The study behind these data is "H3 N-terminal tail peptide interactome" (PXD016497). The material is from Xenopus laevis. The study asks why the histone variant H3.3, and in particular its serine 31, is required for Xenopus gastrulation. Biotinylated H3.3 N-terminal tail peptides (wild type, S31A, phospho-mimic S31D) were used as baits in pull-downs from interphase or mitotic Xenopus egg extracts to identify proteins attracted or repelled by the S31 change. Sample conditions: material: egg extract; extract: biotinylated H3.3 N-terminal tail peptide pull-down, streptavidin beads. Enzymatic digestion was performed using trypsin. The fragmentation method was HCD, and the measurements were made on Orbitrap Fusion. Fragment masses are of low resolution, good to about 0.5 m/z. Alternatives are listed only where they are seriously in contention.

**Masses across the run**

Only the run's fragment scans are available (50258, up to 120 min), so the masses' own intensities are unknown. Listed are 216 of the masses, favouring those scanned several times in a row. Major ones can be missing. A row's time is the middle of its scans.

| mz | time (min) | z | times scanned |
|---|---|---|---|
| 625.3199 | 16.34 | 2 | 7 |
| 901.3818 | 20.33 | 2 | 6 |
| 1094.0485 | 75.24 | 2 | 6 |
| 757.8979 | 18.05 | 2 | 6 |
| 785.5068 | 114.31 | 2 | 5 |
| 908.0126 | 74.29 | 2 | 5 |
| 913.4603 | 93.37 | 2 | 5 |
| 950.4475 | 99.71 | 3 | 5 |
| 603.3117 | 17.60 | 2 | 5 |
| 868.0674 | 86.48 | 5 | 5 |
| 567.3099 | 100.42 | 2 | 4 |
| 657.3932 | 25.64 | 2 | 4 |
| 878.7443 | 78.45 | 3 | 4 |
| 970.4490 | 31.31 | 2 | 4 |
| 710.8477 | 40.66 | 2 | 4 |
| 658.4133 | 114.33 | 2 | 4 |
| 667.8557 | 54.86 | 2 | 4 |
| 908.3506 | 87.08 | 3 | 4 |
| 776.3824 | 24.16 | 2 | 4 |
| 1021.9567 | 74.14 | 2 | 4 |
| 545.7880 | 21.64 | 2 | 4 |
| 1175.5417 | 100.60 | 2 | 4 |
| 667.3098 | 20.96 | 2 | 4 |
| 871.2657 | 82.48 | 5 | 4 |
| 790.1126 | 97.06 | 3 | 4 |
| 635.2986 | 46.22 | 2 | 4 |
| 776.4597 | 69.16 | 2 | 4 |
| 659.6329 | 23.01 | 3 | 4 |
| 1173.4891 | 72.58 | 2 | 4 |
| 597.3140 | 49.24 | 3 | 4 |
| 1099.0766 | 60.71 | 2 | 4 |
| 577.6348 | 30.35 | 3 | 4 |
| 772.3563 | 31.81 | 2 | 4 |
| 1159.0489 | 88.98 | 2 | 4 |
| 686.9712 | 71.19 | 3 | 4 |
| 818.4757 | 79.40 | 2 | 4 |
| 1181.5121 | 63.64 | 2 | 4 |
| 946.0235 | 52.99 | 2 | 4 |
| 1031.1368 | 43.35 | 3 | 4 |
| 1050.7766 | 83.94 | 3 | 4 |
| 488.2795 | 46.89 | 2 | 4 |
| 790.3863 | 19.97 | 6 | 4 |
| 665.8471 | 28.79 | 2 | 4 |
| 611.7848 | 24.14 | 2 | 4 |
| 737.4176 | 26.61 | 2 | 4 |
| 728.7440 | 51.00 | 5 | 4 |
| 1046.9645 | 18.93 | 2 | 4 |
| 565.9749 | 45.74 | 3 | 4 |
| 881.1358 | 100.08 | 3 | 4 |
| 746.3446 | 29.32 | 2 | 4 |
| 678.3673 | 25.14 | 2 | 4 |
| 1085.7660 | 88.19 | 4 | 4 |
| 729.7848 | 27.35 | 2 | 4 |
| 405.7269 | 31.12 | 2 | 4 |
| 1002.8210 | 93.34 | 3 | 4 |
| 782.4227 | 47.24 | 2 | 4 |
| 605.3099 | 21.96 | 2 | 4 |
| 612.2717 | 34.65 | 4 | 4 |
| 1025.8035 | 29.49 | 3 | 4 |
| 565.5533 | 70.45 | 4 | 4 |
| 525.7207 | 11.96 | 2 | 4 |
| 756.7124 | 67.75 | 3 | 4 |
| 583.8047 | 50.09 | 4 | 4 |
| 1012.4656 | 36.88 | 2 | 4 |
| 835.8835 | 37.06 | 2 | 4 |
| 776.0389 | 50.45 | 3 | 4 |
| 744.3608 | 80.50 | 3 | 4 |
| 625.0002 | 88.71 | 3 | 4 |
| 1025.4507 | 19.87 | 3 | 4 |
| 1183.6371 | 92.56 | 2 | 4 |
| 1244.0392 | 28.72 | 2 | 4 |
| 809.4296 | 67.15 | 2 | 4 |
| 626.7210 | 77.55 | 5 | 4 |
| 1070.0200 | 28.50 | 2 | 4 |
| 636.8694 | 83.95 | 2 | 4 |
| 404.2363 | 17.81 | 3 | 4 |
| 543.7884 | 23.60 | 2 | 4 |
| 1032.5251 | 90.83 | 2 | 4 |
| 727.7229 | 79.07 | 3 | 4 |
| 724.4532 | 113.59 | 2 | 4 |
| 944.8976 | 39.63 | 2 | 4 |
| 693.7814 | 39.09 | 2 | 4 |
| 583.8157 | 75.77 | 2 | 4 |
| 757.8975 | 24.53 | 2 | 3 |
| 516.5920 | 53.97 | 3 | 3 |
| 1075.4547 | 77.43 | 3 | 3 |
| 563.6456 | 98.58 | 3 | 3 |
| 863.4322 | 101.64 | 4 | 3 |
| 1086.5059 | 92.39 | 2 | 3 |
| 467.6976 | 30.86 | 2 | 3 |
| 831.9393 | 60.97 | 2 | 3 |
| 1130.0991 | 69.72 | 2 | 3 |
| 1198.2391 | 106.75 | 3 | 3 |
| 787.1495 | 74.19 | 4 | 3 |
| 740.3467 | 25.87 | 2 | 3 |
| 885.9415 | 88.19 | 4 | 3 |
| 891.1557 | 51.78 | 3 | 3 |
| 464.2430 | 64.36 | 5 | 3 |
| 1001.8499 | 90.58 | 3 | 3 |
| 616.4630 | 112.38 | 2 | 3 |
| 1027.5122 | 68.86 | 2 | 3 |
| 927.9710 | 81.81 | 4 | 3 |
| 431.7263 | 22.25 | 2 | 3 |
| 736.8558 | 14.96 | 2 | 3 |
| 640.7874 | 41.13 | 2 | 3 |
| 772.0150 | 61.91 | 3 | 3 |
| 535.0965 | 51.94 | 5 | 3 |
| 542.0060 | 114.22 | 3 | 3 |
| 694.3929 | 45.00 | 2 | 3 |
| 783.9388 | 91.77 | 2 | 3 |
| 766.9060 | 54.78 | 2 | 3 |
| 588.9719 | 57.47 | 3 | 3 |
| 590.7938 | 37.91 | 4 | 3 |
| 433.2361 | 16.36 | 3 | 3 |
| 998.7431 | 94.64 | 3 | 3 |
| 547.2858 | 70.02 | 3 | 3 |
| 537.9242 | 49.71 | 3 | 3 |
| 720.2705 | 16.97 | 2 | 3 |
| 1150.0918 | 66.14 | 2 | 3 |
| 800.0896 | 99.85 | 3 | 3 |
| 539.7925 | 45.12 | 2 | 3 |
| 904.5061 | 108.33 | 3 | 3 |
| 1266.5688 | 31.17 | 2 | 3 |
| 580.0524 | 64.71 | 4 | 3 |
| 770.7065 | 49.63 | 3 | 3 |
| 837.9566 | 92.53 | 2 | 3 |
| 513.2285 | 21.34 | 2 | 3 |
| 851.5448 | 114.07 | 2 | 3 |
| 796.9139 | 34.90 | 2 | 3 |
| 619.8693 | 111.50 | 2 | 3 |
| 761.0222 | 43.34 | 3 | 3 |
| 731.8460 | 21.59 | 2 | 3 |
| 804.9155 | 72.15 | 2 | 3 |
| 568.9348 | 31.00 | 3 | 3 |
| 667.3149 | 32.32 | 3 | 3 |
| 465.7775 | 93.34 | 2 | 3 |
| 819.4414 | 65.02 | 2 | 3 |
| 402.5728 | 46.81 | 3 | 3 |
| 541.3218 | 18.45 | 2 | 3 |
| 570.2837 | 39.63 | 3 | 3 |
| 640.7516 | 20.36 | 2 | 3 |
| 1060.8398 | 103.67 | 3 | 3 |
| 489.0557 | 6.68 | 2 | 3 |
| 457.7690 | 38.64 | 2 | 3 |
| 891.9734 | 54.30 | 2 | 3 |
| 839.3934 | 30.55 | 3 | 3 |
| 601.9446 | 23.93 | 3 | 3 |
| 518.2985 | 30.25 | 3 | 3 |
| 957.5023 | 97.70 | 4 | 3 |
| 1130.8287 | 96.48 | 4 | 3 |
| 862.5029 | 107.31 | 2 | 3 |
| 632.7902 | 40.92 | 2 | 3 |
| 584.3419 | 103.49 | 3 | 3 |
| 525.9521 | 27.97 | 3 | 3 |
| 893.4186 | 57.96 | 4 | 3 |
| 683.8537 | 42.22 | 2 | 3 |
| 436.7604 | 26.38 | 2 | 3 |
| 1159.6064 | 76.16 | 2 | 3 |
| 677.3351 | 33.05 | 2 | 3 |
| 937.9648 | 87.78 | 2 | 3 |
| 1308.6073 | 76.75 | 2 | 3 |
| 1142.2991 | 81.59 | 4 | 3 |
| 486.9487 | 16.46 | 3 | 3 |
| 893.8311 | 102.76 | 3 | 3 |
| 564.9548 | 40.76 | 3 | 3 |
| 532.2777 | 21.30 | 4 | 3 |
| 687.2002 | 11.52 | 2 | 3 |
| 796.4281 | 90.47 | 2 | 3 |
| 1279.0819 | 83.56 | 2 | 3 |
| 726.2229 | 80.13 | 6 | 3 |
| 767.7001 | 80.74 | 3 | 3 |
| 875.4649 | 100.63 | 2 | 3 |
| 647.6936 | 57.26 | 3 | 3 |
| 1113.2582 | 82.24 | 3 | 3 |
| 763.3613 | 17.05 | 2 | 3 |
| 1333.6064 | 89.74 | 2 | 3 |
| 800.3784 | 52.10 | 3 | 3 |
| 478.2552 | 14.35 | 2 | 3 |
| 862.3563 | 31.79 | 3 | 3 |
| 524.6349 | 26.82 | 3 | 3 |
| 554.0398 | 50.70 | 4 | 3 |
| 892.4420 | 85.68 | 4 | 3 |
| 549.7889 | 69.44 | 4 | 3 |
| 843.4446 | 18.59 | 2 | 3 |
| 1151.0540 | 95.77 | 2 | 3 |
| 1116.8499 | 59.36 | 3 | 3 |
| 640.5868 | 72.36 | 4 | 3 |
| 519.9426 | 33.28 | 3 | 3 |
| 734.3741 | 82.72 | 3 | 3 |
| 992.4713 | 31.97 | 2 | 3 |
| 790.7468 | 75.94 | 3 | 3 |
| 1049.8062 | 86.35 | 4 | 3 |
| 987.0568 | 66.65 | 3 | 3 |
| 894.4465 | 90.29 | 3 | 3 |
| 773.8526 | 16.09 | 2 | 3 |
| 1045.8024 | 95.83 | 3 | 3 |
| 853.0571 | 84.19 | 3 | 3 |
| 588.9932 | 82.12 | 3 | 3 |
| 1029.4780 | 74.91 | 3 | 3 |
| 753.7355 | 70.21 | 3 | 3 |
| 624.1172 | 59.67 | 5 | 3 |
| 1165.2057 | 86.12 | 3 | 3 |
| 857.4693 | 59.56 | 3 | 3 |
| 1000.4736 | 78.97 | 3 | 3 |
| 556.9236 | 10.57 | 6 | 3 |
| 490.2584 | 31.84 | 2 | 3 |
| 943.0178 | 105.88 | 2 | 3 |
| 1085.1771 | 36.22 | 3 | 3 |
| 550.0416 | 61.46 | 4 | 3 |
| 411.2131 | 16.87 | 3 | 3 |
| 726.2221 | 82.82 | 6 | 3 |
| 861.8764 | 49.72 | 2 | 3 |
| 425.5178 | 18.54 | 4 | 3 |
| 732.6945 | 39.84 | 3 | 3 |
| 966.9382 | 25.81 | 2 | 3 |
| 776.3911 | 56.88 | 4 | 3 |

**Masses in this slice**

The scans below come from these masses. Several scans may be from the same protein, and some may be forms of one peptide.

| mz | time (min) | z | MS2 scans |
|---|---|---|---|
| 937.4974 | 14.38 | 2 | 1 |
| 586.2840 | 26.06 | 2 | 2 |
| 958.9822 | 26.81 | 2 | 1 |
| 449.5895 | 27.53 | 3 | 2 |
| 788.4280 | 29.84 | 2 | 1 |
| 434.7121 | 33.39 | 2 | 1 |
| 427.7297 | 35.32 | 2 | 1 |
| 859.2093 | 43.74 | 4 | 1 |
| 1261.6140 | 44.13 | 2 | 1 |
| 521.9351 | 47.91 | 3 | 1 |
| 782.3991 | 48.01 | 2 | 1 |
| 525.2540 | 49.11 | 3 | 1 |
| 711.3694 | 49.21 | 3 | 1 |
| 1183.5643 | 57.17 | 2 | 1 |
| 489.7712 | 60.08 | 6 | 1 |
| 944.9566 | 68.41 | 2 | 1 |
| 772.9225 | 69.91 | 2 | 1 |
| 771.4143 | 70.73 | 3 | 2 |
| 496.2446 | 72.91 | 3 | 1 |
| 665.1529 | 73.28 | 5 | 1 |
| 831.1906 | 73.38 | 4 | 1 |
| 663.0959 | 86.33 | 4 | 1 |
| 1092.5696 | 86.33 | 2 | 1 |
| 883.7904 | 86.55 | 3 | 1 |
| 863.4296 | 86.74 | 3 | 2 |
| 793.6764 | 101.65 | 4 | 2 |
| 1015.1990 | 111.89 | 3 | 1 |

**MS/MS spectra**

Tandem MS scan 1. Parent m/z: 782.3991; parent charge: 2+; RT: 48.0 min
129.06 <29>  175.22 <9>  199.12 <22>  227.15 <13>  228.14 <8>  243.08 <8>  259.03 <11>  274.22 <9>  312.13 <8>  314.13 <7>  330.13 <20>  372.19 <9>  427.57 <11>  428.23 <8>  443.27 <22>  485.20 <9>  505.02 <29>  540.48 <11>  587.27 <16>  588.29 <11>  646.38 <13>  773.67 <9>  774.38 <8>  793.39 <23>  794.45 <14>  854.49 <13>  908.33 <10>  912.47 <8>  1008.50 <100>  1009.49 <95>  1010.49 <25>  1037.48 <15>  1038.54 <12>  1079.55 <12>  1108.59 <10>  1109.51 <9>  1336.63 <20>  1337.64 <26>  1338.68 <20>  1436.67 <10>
Putative peptide: KVNNAEDFPNLFR - 90%
Protein: acetyl-CoA carboxylase (acaca.S, A0A1L8H7I7)
Explained peaks: 175.22 (y1); 228.14 (b2); 314.13 (a3); 428.23 (a4); 646.38 (y5); 773.67 (p-18^2); 774.38 (p-17^2); 793.39 (y6); 794.45 (y6 isotope); 908.33 (y7); 1037.48 (y8); 1038.54 (y8 isotope); 1108.59 (y9); 1336.63 (y11)

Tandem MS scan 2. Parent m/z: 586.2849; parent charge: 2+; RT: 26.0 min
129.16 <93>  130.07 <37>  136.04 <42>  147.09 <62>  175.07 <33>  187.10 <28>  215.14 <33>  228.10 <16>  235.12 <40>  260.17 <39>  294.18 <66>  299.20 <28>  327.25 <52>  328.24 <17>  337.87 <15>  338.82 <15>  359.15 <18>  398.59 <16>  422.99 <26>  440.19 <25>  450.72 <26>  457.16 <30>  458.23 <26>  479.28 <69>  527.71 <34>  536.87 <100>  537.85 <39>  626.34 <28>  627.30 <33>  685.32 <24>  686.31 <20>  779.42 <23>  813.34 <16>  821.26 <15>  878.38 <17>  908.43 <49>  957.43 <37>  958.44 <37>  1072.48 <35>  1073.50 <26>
Putative peptide: VDGSKFDEFK - 99%
Protein: Methylcrotonoyl-CoA carboxylase beta chain, mitochondrial (mccc2.S, A2VD97)
Explained peaks: 129.16 (y1-18); 147.09 (y1); 187.10 (a2); 215.14 (b2); 294.18 (y2); 359.15 (b4); 450.72 (y7^2); 479.28 (y8^2); 536.87 (y9^2); 685.32 (y5); 813.34 (y6); 878.38 (b8); 957.43 (y8); 1072.48 (y9); 1073.50 (y9 isotope)

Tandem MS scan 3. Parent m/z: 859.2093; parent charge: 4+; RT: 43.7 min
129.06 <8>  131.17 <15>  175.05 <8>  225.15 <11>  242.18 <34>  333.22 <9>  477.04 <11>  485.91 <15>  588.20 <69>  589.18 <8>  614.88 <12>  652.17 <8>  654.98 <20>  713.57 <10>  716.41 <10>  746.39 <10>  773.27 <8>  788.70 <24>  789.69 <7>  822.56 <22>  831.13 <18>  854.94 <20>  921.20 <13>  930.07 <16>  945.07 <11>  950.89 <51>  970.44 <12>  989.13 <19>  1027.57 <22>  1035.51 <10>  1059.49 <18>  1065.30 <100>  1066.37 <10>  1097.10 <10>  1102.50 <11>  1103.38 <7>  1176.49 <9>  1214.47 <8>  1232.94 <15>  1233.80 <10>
Putative peptide: LQLDDPSRVQQAELHKGPLPQIHSTALQGEK - 90%
Protein: acetyl-CoA carboxylase (acaca.S, A0A1L8H7I7)
Explained peaks: 129.06 (y1-18); 225.15 (b2-17); 242.18 (b2); 333.22 (y3); 485.91 (y9^2); 652.17 (y18^3); 654.98 (y12^2); 746.39 (y7); 788.70 (y15^2); 854.94 (p-18^4); 921.20 (y17^2 or b16-18^2); 930.07 (b16^2); 950.89 (y26^3); 970.44 (y9); 989.13 (y27^3); 1027.57 (y28^3); 1065.30 (y29^3); 1176.49 (b21^2); 1232.94 (b22^2)

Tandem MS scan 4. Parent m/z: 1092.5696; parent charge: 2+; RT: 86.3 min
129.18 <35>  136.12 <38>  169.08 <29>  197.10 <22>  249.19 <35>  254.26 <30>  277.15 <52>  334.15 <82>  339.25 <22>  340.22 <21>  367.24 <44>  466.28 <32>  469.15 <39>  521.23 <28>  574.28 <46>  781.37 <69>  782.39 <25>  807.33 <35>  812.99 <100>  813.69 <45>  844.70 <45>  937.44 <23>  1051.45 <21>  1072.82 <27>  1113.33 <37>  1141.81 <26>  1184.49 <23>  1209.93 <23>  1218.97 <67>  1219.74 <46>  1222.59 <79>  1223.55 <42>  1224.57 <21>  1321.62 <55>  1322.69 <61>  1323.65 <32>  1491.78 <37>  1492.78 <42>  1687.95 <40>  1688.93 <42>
Putative peptide: IYGYPVGIVGNNGVLFSESAK - 99%
Protein: Methylcrotonoyl-CoA carboxylase beta chain, mitochondrial (mccc2.S, A2VD97)
Explained peaks: 129.18 (y1-18); 136.12 (Imm-Y); 249.19 (a2); 277.15 (b2); 334.15 (b3); 521.23 (y5); 781.37 (y7); 782.39 (y7 isotope); 844.70 (y17^2); 937.44 (y9); 1051.45 (y10); 1222.59 (y12); 1223.55 (y12 isotope); 1321.62 (y13); 1491.78 (y15); 1492.78 (y15 isotope); 1687.95 (y17); 1688.93 (y17 isotope)

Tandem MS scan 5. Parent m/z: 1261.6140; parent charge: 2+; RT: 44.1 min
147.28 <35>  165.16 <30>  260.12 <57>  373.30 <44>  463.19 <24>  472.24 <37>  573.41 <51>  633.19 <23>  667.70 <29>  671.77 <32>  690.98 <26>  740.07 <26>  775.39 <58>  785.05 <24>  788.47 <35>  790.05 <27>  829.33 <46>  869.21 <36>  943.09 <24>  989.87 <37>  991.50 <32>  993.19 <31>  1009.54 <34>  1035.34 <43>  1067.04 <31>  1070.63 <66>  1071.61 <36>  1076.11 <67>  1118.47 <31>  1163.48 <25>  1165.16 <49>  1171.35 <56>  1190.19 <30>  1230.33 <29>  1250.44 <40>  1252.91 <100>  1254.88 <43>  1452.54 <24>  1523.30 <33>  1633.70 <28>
Putative peptide: RATAASAAEAGITSTTGDDSDEALLK - 90%
Protein: 26S proteasome non-ATPase regulatory subunit 4 (Xrpn10c, Q7ZTP3)
Explained peaks: 147.28 (y1); 260.12 (y2); 373.30 (y3); 573.41 (y5); 667.70 (y13-18^2 or y13-17^2); 775.39 (y7); 829.33 (b9); 1070.63 (b12); 1071.61 (b12 isotope); 1163.48 (y11); 1252.91 (p-18^2); 1452.54 (y14)

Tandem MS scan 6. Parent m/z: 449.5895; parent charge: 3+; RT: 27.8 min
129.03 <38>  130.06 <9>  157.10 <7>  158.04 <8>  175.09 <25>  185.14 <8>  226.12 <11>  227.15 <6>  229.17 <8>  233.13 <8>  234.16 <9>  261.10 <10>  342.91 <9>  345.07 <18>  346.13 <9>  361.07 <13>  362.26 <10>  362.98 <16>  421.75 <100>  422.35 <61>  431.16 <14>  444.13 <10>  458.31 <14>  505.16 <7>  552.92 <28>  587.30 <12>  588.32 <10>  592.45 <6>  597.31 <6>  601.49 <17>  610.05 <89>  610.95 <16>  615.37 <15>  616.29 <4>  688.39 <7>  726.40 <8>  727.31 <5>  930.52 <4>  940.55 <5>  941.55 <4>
Putative peptide: KNFDVREVIAR - 99%
Protein: Methylcrotonoyl-CoA carboxylase beta chain, mitochondrial (mccc2.S, A2VD97)
Explained peaks: 157.10 (y1-18); 158.04 (y1-17); 175.09 (y1); 226.12 (b2-17); 229.17 (y2-17); 421.75 (y7^2); 458.31 (y4); 505.16 (b4); 552.92 (y9^2); 587.30 (y5); 610.05 (y10^2); 726.40 (y6-17); 940.55 (y8-17)

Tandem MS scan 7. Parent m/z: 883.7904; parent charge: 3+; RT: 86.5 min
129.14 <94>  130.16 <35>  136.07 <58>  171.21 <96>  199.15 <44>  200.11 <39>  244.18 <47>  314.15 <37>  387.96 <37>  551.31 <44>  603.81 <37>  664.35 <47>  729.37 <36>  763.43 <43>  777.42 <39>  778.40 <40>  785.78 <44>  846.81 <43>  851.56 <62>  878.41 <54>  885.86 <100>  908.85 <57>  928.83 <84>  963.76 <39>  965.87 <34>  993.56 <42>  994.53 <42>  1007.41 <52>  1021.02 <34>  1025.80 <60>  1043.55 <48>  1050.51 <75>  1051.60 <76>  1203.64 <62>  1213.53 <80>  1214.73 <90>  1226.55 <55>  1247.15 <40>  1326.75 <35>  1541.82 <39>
Putative peptide: VVDGSKFDEFKALYGDTLITGFAR - 90%
Protein: Methylcrotonoyl-CoA carboxylase beta chain, mitochondrial (mccc2.S, A2VD97)
Explained peaks: 136.07 (Imm-Y); 171.21 (a2); 199.15 (b2); 314.15 (b3); 551.31 (y5); 664.35 (y6); 763.43 (y14^2); 777.42 (y7); 878.41 (y8); 993.56 (y9 or b18^2); 1050.51 (y10); 1213.53 (y11); 1226.55 (y22^2); 1326.75 (y12)

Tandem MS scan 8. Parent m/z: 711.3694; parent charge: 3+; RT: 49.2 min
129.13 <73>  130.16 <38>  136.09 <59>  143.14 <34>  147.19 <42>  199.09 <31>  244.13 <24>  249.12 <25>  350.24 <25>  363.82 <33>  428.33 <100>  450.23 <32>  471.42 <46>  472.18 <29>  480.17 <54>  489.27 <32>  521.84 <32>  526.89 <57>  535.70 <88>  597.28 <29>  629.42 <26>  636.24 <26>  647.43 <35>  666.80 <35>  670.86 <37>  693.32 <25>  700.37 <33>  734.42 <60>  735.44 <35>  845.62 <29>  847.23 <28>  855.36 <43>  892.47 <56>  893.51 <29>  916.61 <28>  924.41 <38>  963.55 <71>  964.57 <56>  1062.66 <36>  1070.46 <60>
Putative peptide: RGHVFEESQVAGTPMFIVK - 99%
Protein: a variant or close relative of Elongation factor 2 (eef2.1.L, Q7ZXP8)
Explained peaks: 129.13 (a1 or y1-18); 147.19 (y1); 363.82 (b6^2); 428.33 (b7^2); 450.23 (b4); 526.89 (b9-18^2); 535.70 (b9^2); 597.28 (b5); 734.42 (y6); 735.44 (y6 isotope); 855.36 (b7); 892.47 (y8); 893.51 (y8 isotope); 924.41 (b8-18); 963.55 (y9); 964.57 (y9 isotope); 1062.66 (y10); 1070.46 (b9)

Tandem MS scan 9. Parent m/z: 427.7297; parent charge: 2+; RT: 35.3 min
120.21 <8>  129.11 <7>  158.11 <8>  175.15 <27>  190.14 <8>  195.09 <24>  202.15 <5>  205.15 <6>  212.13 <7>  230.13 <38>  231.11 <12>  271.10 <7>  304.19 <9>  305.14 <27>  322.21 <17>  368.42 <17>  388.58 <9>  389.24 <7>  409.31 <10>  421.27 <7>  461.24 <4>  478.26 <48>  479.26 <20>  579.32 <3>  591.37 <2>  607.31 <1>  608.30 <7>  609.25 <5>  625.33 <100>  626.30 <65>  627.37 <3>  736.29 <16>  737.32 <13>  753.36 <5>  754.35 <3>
Putative peptide: TQFGVFR - 99%
Protein: Methylcrotonoyl-CoA carboxylase beta chain, mitochondrial (mccc2.S, A2VD97)
Explained peaks: 120.21 (Imm-F); 158.11 (y1-17); 175.15 (y1); 202.15 (a2); 212.13 (b2-18); 230.13 (b2); 304.19 (y2-18); 305.14 (y2-17); 322.21 (y2); 421.27 (y3); 461.24 (y4-17); 478.26 (y4); 479.26 (y4 isotope); 607.31 (y5-18); 608.30 (y5-17); 625.33 (y5); 736.29 (y6-17); 753.36 (y6); 754.35 (y6 isotope)

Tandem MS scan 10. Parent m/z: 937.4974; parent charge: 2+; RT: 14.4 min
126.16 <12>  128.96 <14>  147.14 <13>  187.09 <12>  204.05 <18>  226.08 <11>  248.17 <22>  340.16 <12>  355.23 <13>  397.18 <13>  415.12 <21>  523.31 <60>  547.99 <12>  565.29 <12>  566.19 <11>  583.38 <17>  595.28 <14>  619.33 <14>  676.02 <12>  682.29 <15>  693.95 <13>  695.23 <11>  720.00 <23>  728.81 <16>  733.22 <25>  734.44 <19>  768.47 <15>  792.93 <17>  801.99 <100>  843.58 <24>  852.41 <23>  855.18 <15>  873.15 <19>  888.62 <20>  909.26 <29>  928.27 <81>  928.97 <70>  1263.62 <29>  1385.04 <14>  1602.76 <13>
Putative peptide: LGTPEISSADRKELETK - 90%
Protein: acetyl-CoA carboxylase (acaca.S, A0A1L8H7I7)
Explained peaks: 128.96 (y1-18); 147.14 (y1); 248.17 (y2); 583.38 (a6); 619.33 (y5); 792.93 (y14-18^2); 801.99 (y14^2); 843.58 (y15-18^2); 852.41 (y15^2); 928.27 (p-18^2); 1263.62 (y11); 1602.76 (y14)

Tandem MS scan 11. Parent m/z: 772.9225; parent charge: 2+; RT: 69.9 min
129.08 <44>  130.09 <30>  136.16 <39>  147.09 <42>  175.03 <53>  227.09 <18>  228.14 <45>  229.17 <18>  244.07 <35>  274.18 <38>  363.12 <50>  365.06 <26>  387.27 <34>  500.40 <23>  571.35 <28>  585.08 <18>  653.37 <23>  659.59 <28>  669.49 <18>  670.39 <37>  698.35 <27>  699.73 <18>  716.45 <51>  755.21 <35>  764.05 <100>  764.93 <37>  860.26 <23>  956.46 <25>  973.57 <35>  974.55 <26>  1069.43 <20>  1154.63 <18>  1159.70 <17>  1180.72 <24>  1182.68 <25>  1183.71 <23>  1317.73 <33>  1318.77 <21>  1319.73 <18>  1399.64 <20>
Putative peptide: INTGWLDRLISEK - 99%
Protein: acetyl-CoA carboxylase (acaca.S, A0A1L8H7I7)
Explained peaks: 129.08 (y1-18); 147.09 (y1); 228.14 (b2); 363.12 (y3); 571.35 (y5-18 or y9-18^2); 659.59 (y11^2); 716.45 (y12^2); 764.05 (p-18^2); 956.46 (b8); 973.57 (y8); 974.55 (y8 isotope); 1154.63 (a10); 1159.70 (y9); 1182.68 (b10); 1183.71 (b10 isotope); 1317.73 (y11); 1318.77 (y11 isotope)

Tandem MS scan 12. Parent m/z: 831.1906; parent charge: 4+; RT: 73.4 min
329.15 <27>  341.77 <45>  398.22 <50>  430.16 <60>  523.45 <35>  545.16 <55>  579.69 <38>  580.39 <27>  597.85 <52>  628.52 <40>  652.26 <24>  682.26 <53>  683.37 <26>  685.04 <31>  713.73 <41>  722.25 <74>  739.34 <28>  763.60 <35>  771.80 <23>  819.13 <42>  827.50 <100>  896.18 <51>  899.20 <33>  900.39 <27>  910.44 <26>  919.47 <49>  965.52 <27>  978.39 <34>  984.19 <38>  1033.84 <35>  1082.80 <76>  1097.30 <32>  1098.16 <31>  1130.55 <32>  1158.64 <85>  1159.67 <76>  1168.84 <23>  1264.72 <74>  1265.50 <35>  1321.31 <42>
Putative peptide: LKEREEFLLPIYHQVAVQFADLHDTPGR - 50% / LKEREEFLIPIYHQVAVQFADLHDTPGR - 50%
Protein: acetyl-CoA carboxylase (acaca.S, A0A1L8H7I7)
Explained peaks (top candidate): 329.15 (y3); 341.77 (y6^2); 398.22 (y7^2); 430.16 (y4); 523.45 (b8^2); 545.16 (y5); 579.69 (b9^2); 597.85 (y16^3); 628.52 (b10^2); 652.26 (y17^3); 682.26 (y6); 683.37 (y6 isotope); 685.04 (b11^2); 722.25 (y19^3); 763.60 (y14^2); 827.50 (y15^2); 896.18 (y16^2); 899.20 (b14^2); 910.44 (y8); 984.19 (b16^2); 1033.84 (b17^2 or y18^2); 1082.80 (y19^2); 1158.64 (b9); 1159.67 (b9 isotope)

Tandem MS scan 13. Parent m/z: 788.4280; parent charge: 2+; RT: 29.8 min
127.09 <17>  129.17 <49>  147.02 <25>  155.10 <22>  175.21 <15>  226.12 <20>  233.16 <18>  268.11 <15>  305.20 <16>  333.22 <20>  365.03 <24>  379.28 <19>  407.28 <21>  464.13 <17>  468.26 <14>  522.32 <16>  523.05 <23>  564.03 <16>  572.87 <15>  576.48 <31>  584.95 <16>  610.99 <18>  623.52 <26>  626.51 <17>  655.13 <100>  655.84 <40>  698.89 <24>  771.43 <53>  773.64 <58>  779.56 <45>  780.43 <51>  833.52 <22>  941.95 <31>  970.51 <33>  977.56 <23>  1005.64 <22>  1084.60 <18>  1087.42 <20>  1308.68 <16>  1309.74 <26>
Compared with scan 3, the neutral mass is about 1857.97 Da lighter. The peaks in common include that scan's y3, y9 and y12^2.
Putative peptide: GPLPQIHSTALQGEK - 99%
Protein: acetyl-CoA carboxylase (acaca.S, A0A1L8H7I7)
Explained peaks: 127.09 (a2); 129.17 (y1-18); 147.02 (y1); 155.10 (b2); 268.11 (b3); 333.22 (y3); 365.03 (b4); 655.13 (y12^2); 779.56 (p-18^2); 833.52 (y8); 970.51 (y9); 1308.68 (y12)

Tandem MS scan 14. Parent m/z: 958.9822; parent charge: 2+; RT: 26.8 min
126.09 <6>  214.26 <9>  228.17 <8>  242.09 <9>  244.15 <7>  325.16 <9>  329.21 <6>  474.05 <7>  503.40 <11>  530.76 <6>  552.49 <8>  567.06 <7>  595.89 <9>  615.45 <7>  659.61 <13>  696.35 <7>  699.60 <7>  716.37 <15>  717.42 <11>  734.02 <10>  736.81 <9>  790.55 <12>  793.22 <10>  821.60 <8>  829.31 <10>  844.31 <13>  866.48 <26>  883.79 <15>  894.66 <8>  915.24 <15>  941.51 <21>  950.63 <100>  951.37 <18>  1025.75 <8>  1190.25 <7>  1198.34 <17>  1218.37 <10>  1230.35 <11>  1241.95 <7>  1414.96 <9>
Putative peptide: QLAEEEGTRSVVDENIK - 90%
Protein: acetyl-CoA carboxylase (acaca.S, A0A1L8H7I7)
Explained peaks: 214.26 (a2); 242.09 (b2); 503.40 (y4); 530.76 (y9^2); 1414.96 (b13)

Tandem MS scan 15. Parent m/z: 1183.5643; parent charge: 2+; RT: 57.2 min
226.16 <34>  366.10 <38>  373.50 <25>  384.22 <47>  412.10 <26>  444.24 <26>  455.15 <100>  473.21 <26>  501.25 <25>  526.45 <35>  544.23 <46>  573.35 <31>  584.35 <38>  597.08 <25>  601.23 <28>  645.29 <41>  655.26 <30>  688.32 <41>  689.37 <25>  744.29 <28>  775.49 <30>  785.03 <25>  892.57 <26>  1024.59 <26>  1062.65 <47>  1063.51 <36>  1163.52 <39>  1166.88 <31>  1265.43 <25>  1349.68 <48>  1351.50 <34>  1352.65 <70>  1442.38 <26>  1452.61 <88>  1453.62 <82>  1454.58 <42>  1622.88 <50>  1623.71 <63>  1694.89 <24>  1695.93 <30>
Against scan 5, the neutral mass is about 156.10 Da lighter. Recurring here: scan 5's y5, y7, y11 and y14.
Putative peptide: ATAASAAEAGITSTTGDDSDEALLK - 99%
Protein: 26S proteasome non-ATPase regulatory subunit 4 (Xrpn10c, Q7ZTP3)
Explained peaks: 226.16 (b3-18); 384.22 (b5-18); 444.24 (y4); 455.15 (b6-18); 473.21 (b6); 544.23 (b7); 573.35 (y5); 645.29 (a8); 655.26 (b8-18); 688.32 (y6); 744.29 (b9); 775.49 (y7); 1163.52 (y11); 1351.50 (y13); 1452.61 (y14); 1453.62 (y14 isotope); 1622.88 (y16)

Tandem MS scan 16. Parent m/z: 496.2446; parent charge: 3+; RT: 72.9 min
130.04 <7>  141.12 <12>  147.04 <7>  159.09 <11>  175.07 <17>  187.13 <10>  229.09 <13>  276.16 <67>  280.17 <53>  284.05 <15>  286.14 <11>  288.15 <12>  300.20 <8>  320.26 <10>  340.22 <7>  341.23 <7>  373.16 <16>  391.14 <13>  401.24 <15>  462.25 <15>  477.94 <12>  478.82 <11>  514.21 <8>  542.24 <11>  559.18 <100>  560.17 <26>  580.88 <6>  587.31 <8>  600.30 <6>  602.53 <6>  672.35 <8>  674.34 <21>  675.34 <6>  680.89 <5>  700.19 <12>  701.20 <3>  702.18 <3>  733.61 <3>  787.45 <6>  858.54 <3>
Putative peptide: LWDDGIIDPADTR - 99%
Protein: Methylcrotonoyl-CoA carboxylase beta chain, mitochondrial (mccc2.S, A2VD97)
Explained peaks: 159.09 (Imm-W); 175.07 (y1); 276.16 (y2); 280.17 (y5^2); 300.20 (b2); 373.16 (y3-18); 391.14 (y3); 462.25 (y4); 542.24 (y5-17); 559.18 (y5); 560.17 (y5 isotope); 587.31 (b5); 674.34 (y6); 675.34 (y6 isotope); 700.19 (b6); 701.20 (b6 isotope); 787.45 (y7)

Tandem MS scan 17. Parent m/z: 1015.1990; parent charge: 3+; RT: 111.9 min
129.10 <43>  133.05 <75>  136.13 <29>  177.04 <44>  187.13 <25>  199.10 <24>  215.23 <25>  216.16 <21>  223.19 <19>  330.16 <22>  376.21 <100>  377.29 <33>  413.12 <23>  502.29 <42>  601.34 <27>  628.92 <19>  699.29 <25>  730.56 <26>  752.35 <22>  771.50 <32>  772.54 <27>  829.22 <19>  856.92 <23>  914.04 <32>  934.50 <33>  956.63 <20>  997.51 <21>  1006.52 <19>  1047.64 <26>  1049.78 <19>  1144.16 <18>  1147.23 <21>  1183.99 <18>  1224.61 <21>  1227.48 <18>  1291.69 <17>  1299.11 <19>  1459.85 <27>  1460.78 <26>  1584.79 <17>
Putative peptide: TLDVTVEKPEDPLFPADELYGIVGANLK - 90%
Protein: Methylcrotonoyl-CoA carboxylase beta chain, mitochondrial (mccc2.S, A2VD97)
Explained peaks: 129.10 (y1-18); 136.13 (Imm-Y); 187.13 (a2); 215.23 (b2); 223.19 (y4^2); 330.16 (b3); 502.29 (y5); 601.34 (y6); 730.56 (y14^2); 771.50 (y8); 934.50 (y9); 1047.64 (y10); 1227.48 (b11); 1291.69 (y12); 1299.11 (y24-18^2); 1459.85 (y14); 1460.78 (y14 isotope); 1584.79 (b14)

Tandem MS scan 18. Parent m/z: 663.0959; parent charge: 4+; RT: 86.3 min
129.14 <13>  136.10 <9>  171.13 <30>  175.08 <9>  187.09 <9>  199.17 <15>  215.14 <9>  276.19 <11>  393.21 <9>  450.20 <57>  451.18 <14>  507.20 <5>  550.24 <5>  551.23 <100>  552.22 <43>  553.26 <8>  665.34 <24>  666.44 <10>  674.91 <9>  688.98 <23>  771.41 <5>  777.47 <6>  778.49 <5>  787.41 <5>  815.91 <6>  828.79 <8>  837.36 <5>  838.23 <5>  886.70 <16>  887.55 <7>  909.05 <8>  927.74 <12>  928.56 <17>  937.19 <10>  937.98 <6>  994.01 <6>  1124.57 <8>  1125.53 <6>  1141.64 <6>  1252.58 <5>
The same neutral mass as scan 7, in a different charge state and at about the same time. Shared peaks include scan 7's b2, y5 and y7.
Putative peptide: VVDGSKFDEFKALYGDTLITGFAR - 99%
Protein: Methylcrotonoyl-CoA carboxylase beta chain, mitochondrial (mccc2.S, A2VD97)
Explained peaks: 136.10 (Imm-Y); 171.13 (a2); 175.08 (y1); 199.17 (b2); 276.19 (y5^2); 393.21 (y3); 450.20 (y4); 451.18 (y4 isotope); 551.23 (y5); 552.22 (y5 isotope); 688.98 (y18^3); 777.47 (y7); 828.79 (b15^2); 837.36 (y15^2); 886.70 (b16^2); 937.19 (b17^2); 1124.57 (b10); 1125.53 (b10 isotope); 1252.58 (b11)

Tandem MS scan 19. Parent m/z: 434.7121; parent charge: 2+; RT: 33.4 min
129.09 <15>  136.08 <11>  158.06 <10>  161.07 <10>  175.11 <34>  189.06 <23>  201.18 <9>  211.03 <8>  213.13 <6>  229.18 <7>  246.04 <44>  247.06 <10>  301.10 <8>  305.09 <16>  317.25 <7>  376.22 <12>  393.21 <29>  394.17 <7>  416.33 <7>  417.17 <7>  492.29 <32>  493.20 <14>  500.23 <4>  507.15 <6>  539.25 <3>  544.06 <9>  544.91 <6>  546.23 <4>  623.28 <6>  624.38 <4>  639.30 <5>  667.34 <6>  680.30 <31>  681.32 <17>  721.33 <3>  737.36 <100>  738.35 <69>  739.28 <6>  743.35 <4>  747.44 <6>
Putative peptide: MGGMVAFR - 99%
Protein: acetyl-CoA carboxylase (acaca.S, A0A1L8H7I7)
Explained peaks: 158.06 (y1-17); 161.07 (a2); 175.11 (y1); 189.06 (b2); 246.04 (b3); 305.09 (y2-17); 376.22 (y3-17); 393.21 (y3); 394.17 (y3 isotope); 492.29 (y4); 493.20 (y4 isotope); 623.28 (y5); 680.30 (y6); 681.32 (y6 isotope); 737.36 (y7)

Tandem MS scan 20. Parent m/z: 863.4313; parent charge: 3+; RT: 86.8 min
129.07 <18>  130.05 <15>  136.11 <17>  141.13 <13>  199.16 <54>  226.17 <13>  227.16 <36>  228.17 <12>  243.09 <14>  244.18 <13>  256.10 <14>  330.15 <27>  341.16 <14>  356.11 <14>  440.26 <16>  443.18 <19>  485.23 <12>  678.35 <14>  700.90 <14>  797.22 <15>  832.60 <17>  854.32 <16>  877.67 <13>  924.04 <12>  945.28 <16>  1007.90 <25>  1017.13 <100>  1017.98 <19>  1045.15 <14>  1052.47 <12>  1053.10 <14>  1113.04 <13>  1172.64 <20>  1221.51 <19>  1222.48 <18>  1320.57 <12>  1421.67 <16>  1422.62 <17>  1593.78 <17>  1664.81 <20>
Putative peptide: IIEEAPASIATATVFEHMEQCAVK - 90%
Protein: a variant or close relative of acetyl-CoA carboxylase (acaca.S, A0A1L8H7I7)
Explained peaks: 129.07 (y1-18); 199.16 (a2); 227.16 (b2); 243.09 (b4^2); 356.11 (b3); 485.23 (b4); 678.35 (y19^3); 797.22 (y14^2); 924.04 (y17-18^2); 945.28 (y8); 1017.13 (y19^2); 1052.47 (y20^2); 1221.51 (y10); 1222.48 (y10 isotope); 1320.57 (y11); 1421.67 (y12); 1422.62 (y12 isotope); 1593.78 (y14); 1664.81 (y15)

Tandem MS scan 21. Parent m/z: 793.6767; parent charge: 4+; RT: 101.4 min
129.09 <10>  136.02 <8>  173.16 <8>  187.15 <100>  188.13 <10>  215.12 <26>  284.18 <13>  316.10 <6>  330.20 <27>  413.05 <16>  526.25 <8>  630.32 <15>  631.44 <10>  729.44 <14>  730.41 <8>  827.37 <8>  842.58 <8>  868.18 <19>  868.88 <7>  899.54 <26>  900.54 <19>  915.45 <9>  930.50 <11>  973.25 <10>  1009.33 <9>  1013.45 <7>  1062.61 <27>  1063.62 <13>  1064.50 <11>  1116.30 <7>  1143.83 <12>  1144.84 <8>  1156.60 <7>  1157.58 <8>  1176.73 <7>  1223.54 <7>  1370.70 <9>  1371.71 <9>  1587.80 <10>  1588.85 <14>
Relative to scan 17, the neutral mass is about 128.10 Da heavier. The peaks in common include scan 17's b2 and b3. Moved by the same mass: that scan's y5 to 630.32 (y6 here), y6 to 729.44 (y7 here), y8 to 899.54 (y9 here), y9 to 1062.61 (y10 here), y14 to 1587.80 (y15 here).
Putative peptide: TLDVTVEKPEDPLFPADELYGIVGANLKK - 99%
Protein: Methylcrotonoyl-CoA carboxylase beta chain, mitochondrial (mccc2.S, A2VD97)
Explained peaks: 129.09 (y1-18); 136.02 (Imm-Y); 187.15 (a2); 215.12 (b2); 316.10 (y6^2); 330.20 (b3); 630.32 (y6); 729.44 (y7); 730.41 (y7 isotope); 842.58 (y8); 868.18 (y16^2 or b16-18^2); 899.54 (y9); 900.54 (y9 isotope); 915.45 (y25^3 or y17-18^2); 973.25 (y18^2); 1009.33 (b28^3); 1062.61 (y10); 1063.62 (y10 isotope); 1143.83 (y21^2); 1156.60 (b21-18^2); 1587.80 (y15)

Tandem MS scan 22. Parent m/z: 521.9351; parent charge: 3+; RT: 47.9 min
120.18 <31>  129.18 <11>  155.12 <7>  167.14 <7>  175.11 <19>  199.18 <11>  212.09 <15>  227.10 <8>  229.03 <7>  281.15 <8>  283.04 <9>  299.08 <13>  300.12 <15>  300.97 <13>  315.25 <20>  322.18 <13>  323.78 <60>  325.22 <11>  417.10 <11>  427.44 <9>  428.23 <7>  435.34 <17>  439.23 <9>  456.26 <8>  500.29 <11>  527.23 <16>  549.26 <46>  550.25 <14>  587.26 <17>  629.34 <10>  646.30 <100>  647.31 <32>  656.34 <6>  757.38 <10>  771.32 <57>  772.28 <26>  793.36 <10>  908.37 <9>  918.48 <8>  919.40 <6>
Same neutral mass as scan 1, in a different charge state and at about the same time. The peaks in common include that scan's y1, y5, y6 and y7.
Putative peptide: KVNNAEDFPNLFR - 99%
Protein: acetyl-CoA carboxylase (acaca.S, A0A1L8H7I7)
Explained peaks: 120.18 (Imm-F); 175.11 (y1); 322.18 (y2); 323.78 (y5^2); 325.22 (b3-17); 435.34 (y3); 439.23 (b4-17); 456.26 (b4); 527.23 (b5); 549.26 (y4); 550.25 (y4 isotope); 629.34 (y5-17); 646.30 (y5); 647.31 (y5 isotope); 656.34 (b6); 771.32 (b7); 772.28 (b7 isotope); 793.36 (y6); 908.37 (y7); 918.48 (b8); 919.40 (b8 isotope)

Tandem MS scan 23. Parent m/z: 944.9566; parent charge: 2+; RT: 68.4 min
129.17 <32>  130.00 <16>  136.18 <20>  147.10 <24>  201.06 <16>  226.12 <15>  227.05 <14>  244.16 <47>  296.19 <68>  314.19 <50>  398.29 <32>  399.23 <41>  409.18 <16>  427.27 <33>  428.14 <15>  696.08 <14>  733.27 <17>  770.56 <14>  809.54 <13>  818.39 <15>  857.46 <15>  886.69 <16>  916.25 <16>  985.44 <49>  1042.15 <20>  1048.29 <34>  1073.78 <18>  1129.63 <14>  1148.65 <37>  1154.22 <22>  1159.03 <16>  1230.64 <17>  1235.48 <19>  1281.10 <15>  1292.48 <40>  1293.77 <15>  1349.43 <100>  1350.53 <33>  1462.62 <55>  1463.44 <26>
Putative peptide: ITVIIGGSYGAGNYGMCGR - 90%
Protein: Methylcrotonoyl-CoA carboxylase beta chain, mitochondrial (mccc2.S, A2VD97)
Explained peaks: 136.18 (Imm-Y); 296.19 (b3-18); 314.19 (b3); 399.23 (a4); 409.18 (b4-18); 427.27 (b4); 857.46 (y8); 985.44 (y10); 1148.65 (y11); 1235.48 (y12); 1292.48 (y13); 1349.43 (y14); 1350.53 (y14 isotope); 1462.62 (y15); 1463.44 (y15 isotope)

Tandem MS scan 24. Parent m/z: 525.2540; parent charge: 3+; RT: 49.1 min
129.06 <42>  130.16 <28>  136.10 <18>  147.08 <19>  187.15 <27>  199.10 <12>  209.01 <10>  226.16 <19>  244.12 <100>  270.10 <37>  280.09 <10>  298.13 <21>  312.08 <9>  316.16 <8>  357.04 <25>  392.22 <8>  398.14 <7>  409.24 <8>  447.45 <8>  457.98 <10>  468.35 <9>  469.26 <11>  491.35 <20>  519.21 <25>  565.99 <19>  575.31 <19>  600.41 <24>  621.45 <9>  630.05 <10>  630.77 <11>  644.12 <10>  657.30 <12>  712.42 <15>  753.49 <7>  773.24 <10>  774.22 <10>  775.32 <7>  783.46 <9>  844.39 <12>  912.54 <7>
Putative peptide: QWESMEAHAFLPK - 99%
Protein: acetyl-CoA carboxylase (acaca.S, A0A1L8H7I7)
Explained peaks: 129.06 (y1-18); 147.08 (y1); 226.16 (y2-18); 244.12 (y2); 298.13 (b2-17); 357.04 (y6^2 or y3); 392.22 (y7^2); 491.35 (b8-18^2); 519.21 (p-18^3); 565.99 (y10^2); 575.31 (y5); 600.41 (b10-18^2); 621.45 (y11-18^2); 630.77 (y11^2); 644.12 (b5-18); 712.42 (y6); 773.24 (b6-18); 783.46 (y7); 912.54 (y8)

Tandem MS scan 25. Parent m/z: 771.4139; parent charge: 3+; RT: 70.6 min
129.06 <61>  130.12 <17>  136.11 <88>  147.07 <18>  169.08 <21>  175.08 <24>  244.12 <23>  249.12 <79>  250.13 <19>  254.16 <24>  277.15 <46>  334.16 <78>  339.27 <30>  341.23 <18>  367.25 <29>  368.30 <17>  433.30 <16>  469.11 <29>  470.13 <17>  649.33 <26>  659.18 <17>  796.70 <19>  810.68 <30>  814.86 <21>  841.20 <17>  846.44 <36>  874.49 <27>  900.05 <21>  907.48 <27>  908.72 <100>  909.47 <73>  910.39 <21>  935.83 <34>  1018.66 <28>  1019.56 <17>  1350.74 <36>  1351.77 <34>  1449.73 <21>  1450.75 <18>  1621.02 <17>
Against scan 4, the neutral mass is about 128.10 Da heavier. Recurring here: that scan's b2 and b3. Moved by the same mass, divided by the ion's charge: scan 4's y5 to 649.33 (y6 here), y7 to 909.47 (y8 here), y12 to 1350.74 (y13 here), y13 to 1449.73 (y14 here), y17^2 to 908.72 (y18^2 here).
Putative peptide: IYGYPVGIVGNNGVLFSESAKK - 99%
Protein: Methylcrotonoyl-CoA carboxylase beta chain, mitochondrial (mccc2.S, A2VD97)
Explained peaks: 129.06 (y1-18); 136.11 (Imm-Y); 147.07 (y1); 249.12 (a2); 277.15 (b2); 334.16 (b3); 433.30 (y4); 649.33 (y6); 810.68 (y16^2); 908.72 (y18^2); 909.47 (y8); 910.39 (y8 isotope); 1018.66 (y20^2); 1350.74 (y13); 1351.77 (y13 isotope); 1449.73 (y14); 1450.75 (y14 isotope)

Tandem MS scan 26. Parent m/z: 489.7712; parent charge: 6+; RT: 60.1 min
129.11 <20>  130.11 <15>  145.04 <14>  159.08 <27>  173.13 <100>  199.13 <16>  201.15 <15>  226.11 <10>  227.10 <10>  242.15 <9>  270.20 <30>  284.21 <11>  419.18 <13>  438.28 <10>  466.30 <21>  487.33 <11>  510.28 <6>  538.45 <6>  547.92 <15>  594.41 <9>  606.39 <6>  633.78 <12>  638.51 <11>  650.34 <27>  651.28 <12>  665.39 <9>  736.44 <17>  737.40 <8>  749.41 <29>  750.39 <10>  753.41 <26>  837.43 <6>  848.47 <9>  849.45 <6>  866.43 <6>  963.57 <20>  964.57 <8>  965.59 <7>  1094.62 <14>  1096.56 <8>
Putative peptide: RIPVQAVWAGWGHASENPKLPELLHK - 90%
Protein: acetyl-CoA carboxylase (acaca.S, A0A1L8H7I7)
Explained peaks: 129.11 (a1 or y1-18); 159.08 (Imm-W); 199.13 (y3^2); 242.15 (a2); 270.20 (b2); 284.21 (y2); 438.28 (a4); 466.30 (b4); 510.28 (y4); 594.41 (b5); 638.51 (y17^3); 665.39 (b6); 736.44 (y6); 737.40 (y6 isotope)

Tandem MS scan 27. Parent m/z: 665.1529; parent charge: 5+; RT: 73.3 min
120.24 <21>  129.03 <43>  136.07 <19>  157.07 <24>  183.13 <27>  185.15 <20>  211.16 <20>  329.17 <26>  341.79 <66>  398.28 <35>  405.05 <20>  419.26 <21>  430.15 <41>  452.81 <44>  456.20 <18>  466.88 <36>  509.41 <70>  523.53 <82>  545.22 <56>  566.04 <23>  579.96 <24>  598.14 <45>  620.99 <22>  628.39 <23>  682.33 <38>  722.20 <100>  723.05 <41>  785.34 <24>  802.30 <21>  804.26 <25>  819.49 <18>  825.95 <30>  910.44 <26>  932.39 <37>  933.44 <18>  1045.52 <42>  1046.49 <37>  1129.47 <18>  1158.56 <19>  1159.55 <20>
Putative peptide: LKEREEFLLPIYHQVAVQFADLHDTPGR - 45% / LKEREEFLIPIYHQVAVQFADLHDTPGR - 45%
Protein: acetyl-CoA carboxylase (acaca.S, A0A1L8H7I7)
Explained peaks (top candidate): 136.07 (Imm-Y); 157.07 (y1-18); 329.17 (y3); 341.79 (y6^2); 398.28 (y7^2); 430.15 (y4); 456.20 (y8^2); 466.88 (b7^2); 509.41 (y14^3); 523.53 (b8^2); 545.22 (y5); 579.96 (b9^2); 628.39 (b10^2 or a5); 682.33 (y6); 722.20 (y19^3); 785.34 (b6); 910.44 (y8); 932.39 (b7); 933.44 (b7 isotope); 1045.52 (b8); 1158.56 (b9)

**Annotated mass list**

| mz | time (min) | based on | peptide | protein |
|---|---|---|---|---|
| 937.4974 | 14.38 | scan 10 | LGTPEISSADRKELETK | acaca.S |
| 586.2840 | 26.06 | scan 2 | VDGSKFDEFK | mccc2.S |
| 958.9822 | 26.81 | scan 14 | QLAEEEGTRSVVDENIK | acaca.S |
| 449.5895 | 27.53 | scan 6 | KNFDVREVIAR | mccc2.S |
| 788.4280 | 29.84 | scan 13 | GPLPQIHSTALQGEK | acaca.S |
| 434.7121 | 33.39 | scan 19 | MGGMVAFR | acaca.S |
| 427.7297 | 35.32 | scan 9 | TQFGVFR | mccc2.S |
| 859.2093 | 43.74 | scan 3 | LQLDDPSRVQQAELHKGPLPQIHSTALQGEK | acaca.S |
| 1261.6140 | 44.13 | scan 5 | RATAASAAEAGITSTTGDDSDEALLK | Xrpn10c |
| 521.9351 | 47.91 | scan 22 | KVNNAEDFPNLFR | acaca.S |
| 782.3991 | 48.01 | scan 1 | KVNNAEDFPNLFR | acaca.S |
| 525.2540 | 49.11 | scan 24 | QWESMEAHAFLPK | acaca.S |
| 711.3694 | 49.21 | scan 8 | RGHVFEESQVAGTPMFIVK | a variant or close relative of eef2.1.L |
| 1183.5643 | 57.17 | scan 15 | ATAASAAEAGITSTTGDDSDEALLK | Xrpn10c |
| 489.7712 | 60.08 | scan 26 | RIPVQAVWAGWGHASENPKLPELLHK | acaca.S |
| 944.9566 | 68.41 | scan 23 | ITVIIGGSYGAGNYGMCGR | mccc2.S |
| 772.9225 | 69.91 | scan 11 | INTGWLDRLISEK | acaca.S |
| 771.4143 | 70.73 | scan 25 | IYGYPVGIVGNNGVLFSESAKK | mccc2.S |
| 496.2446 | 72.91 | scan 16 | LWDDGIIDPADTR | mccc2.S |
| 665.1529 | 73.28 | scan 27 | LKEREEFLLPIYHQVAVQFADLHDTPGR (I or L uncertain) | acaca.S |
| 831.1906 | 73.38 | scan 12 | LKEREEFLLPIYHQVAVQFADLHDTPGR (I or L uncertain) | acaca.S |
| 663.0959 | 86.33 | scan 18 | VVDGSKFDEFKALYGDTLITGFAR | mccc2.S |
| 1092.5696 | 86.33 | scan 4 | IYGYPVGIVGNNGVLFSESAK | mccc2.S |
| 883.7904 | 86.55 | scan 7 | VVDGSKFDEFKALYGDTLITGFAR | mccc2.S |
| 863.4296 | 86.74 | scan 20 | IIEEAPASIATATVFEHMEQCAVK | a variant or close relative of acaca.S |
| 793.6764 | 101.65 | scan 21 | TLDVTVEKPEDPLFPADELYGIVGANLKK | mccc2.S |
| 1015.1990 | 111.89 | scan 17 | TLDVTVEKPEDPLFPADELYGIVGANLK | mccc2.S |

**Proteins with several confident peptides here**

- Scans 1, 3, 10, 11, 12, 13, 14, 19, 20, 22, 24, 26 and 27: 11 peptides of acetyl-CoA carboxylase (acaca.S, A0A1L8H7I7) or of its close relatives.
- Scans 2, 4, 6, 7, 9, 16, 17, 18, 21, 23 and 25: 10 peptides of Methylcrotonoyl-CoA carboxylase beta chain, mitochondrial (mccc2.S, A2VD97). These scans cover residues 298-382, 436-454, 525-537 and 555-561 of its 562 residues.
- Scans 5 and 15: 2 peptides of 26S proteasome non-ATPase regulatory subunit 4 (Xrpn10c, Q7ZTP3). These scans cover residues 248-273 of its 387 residues.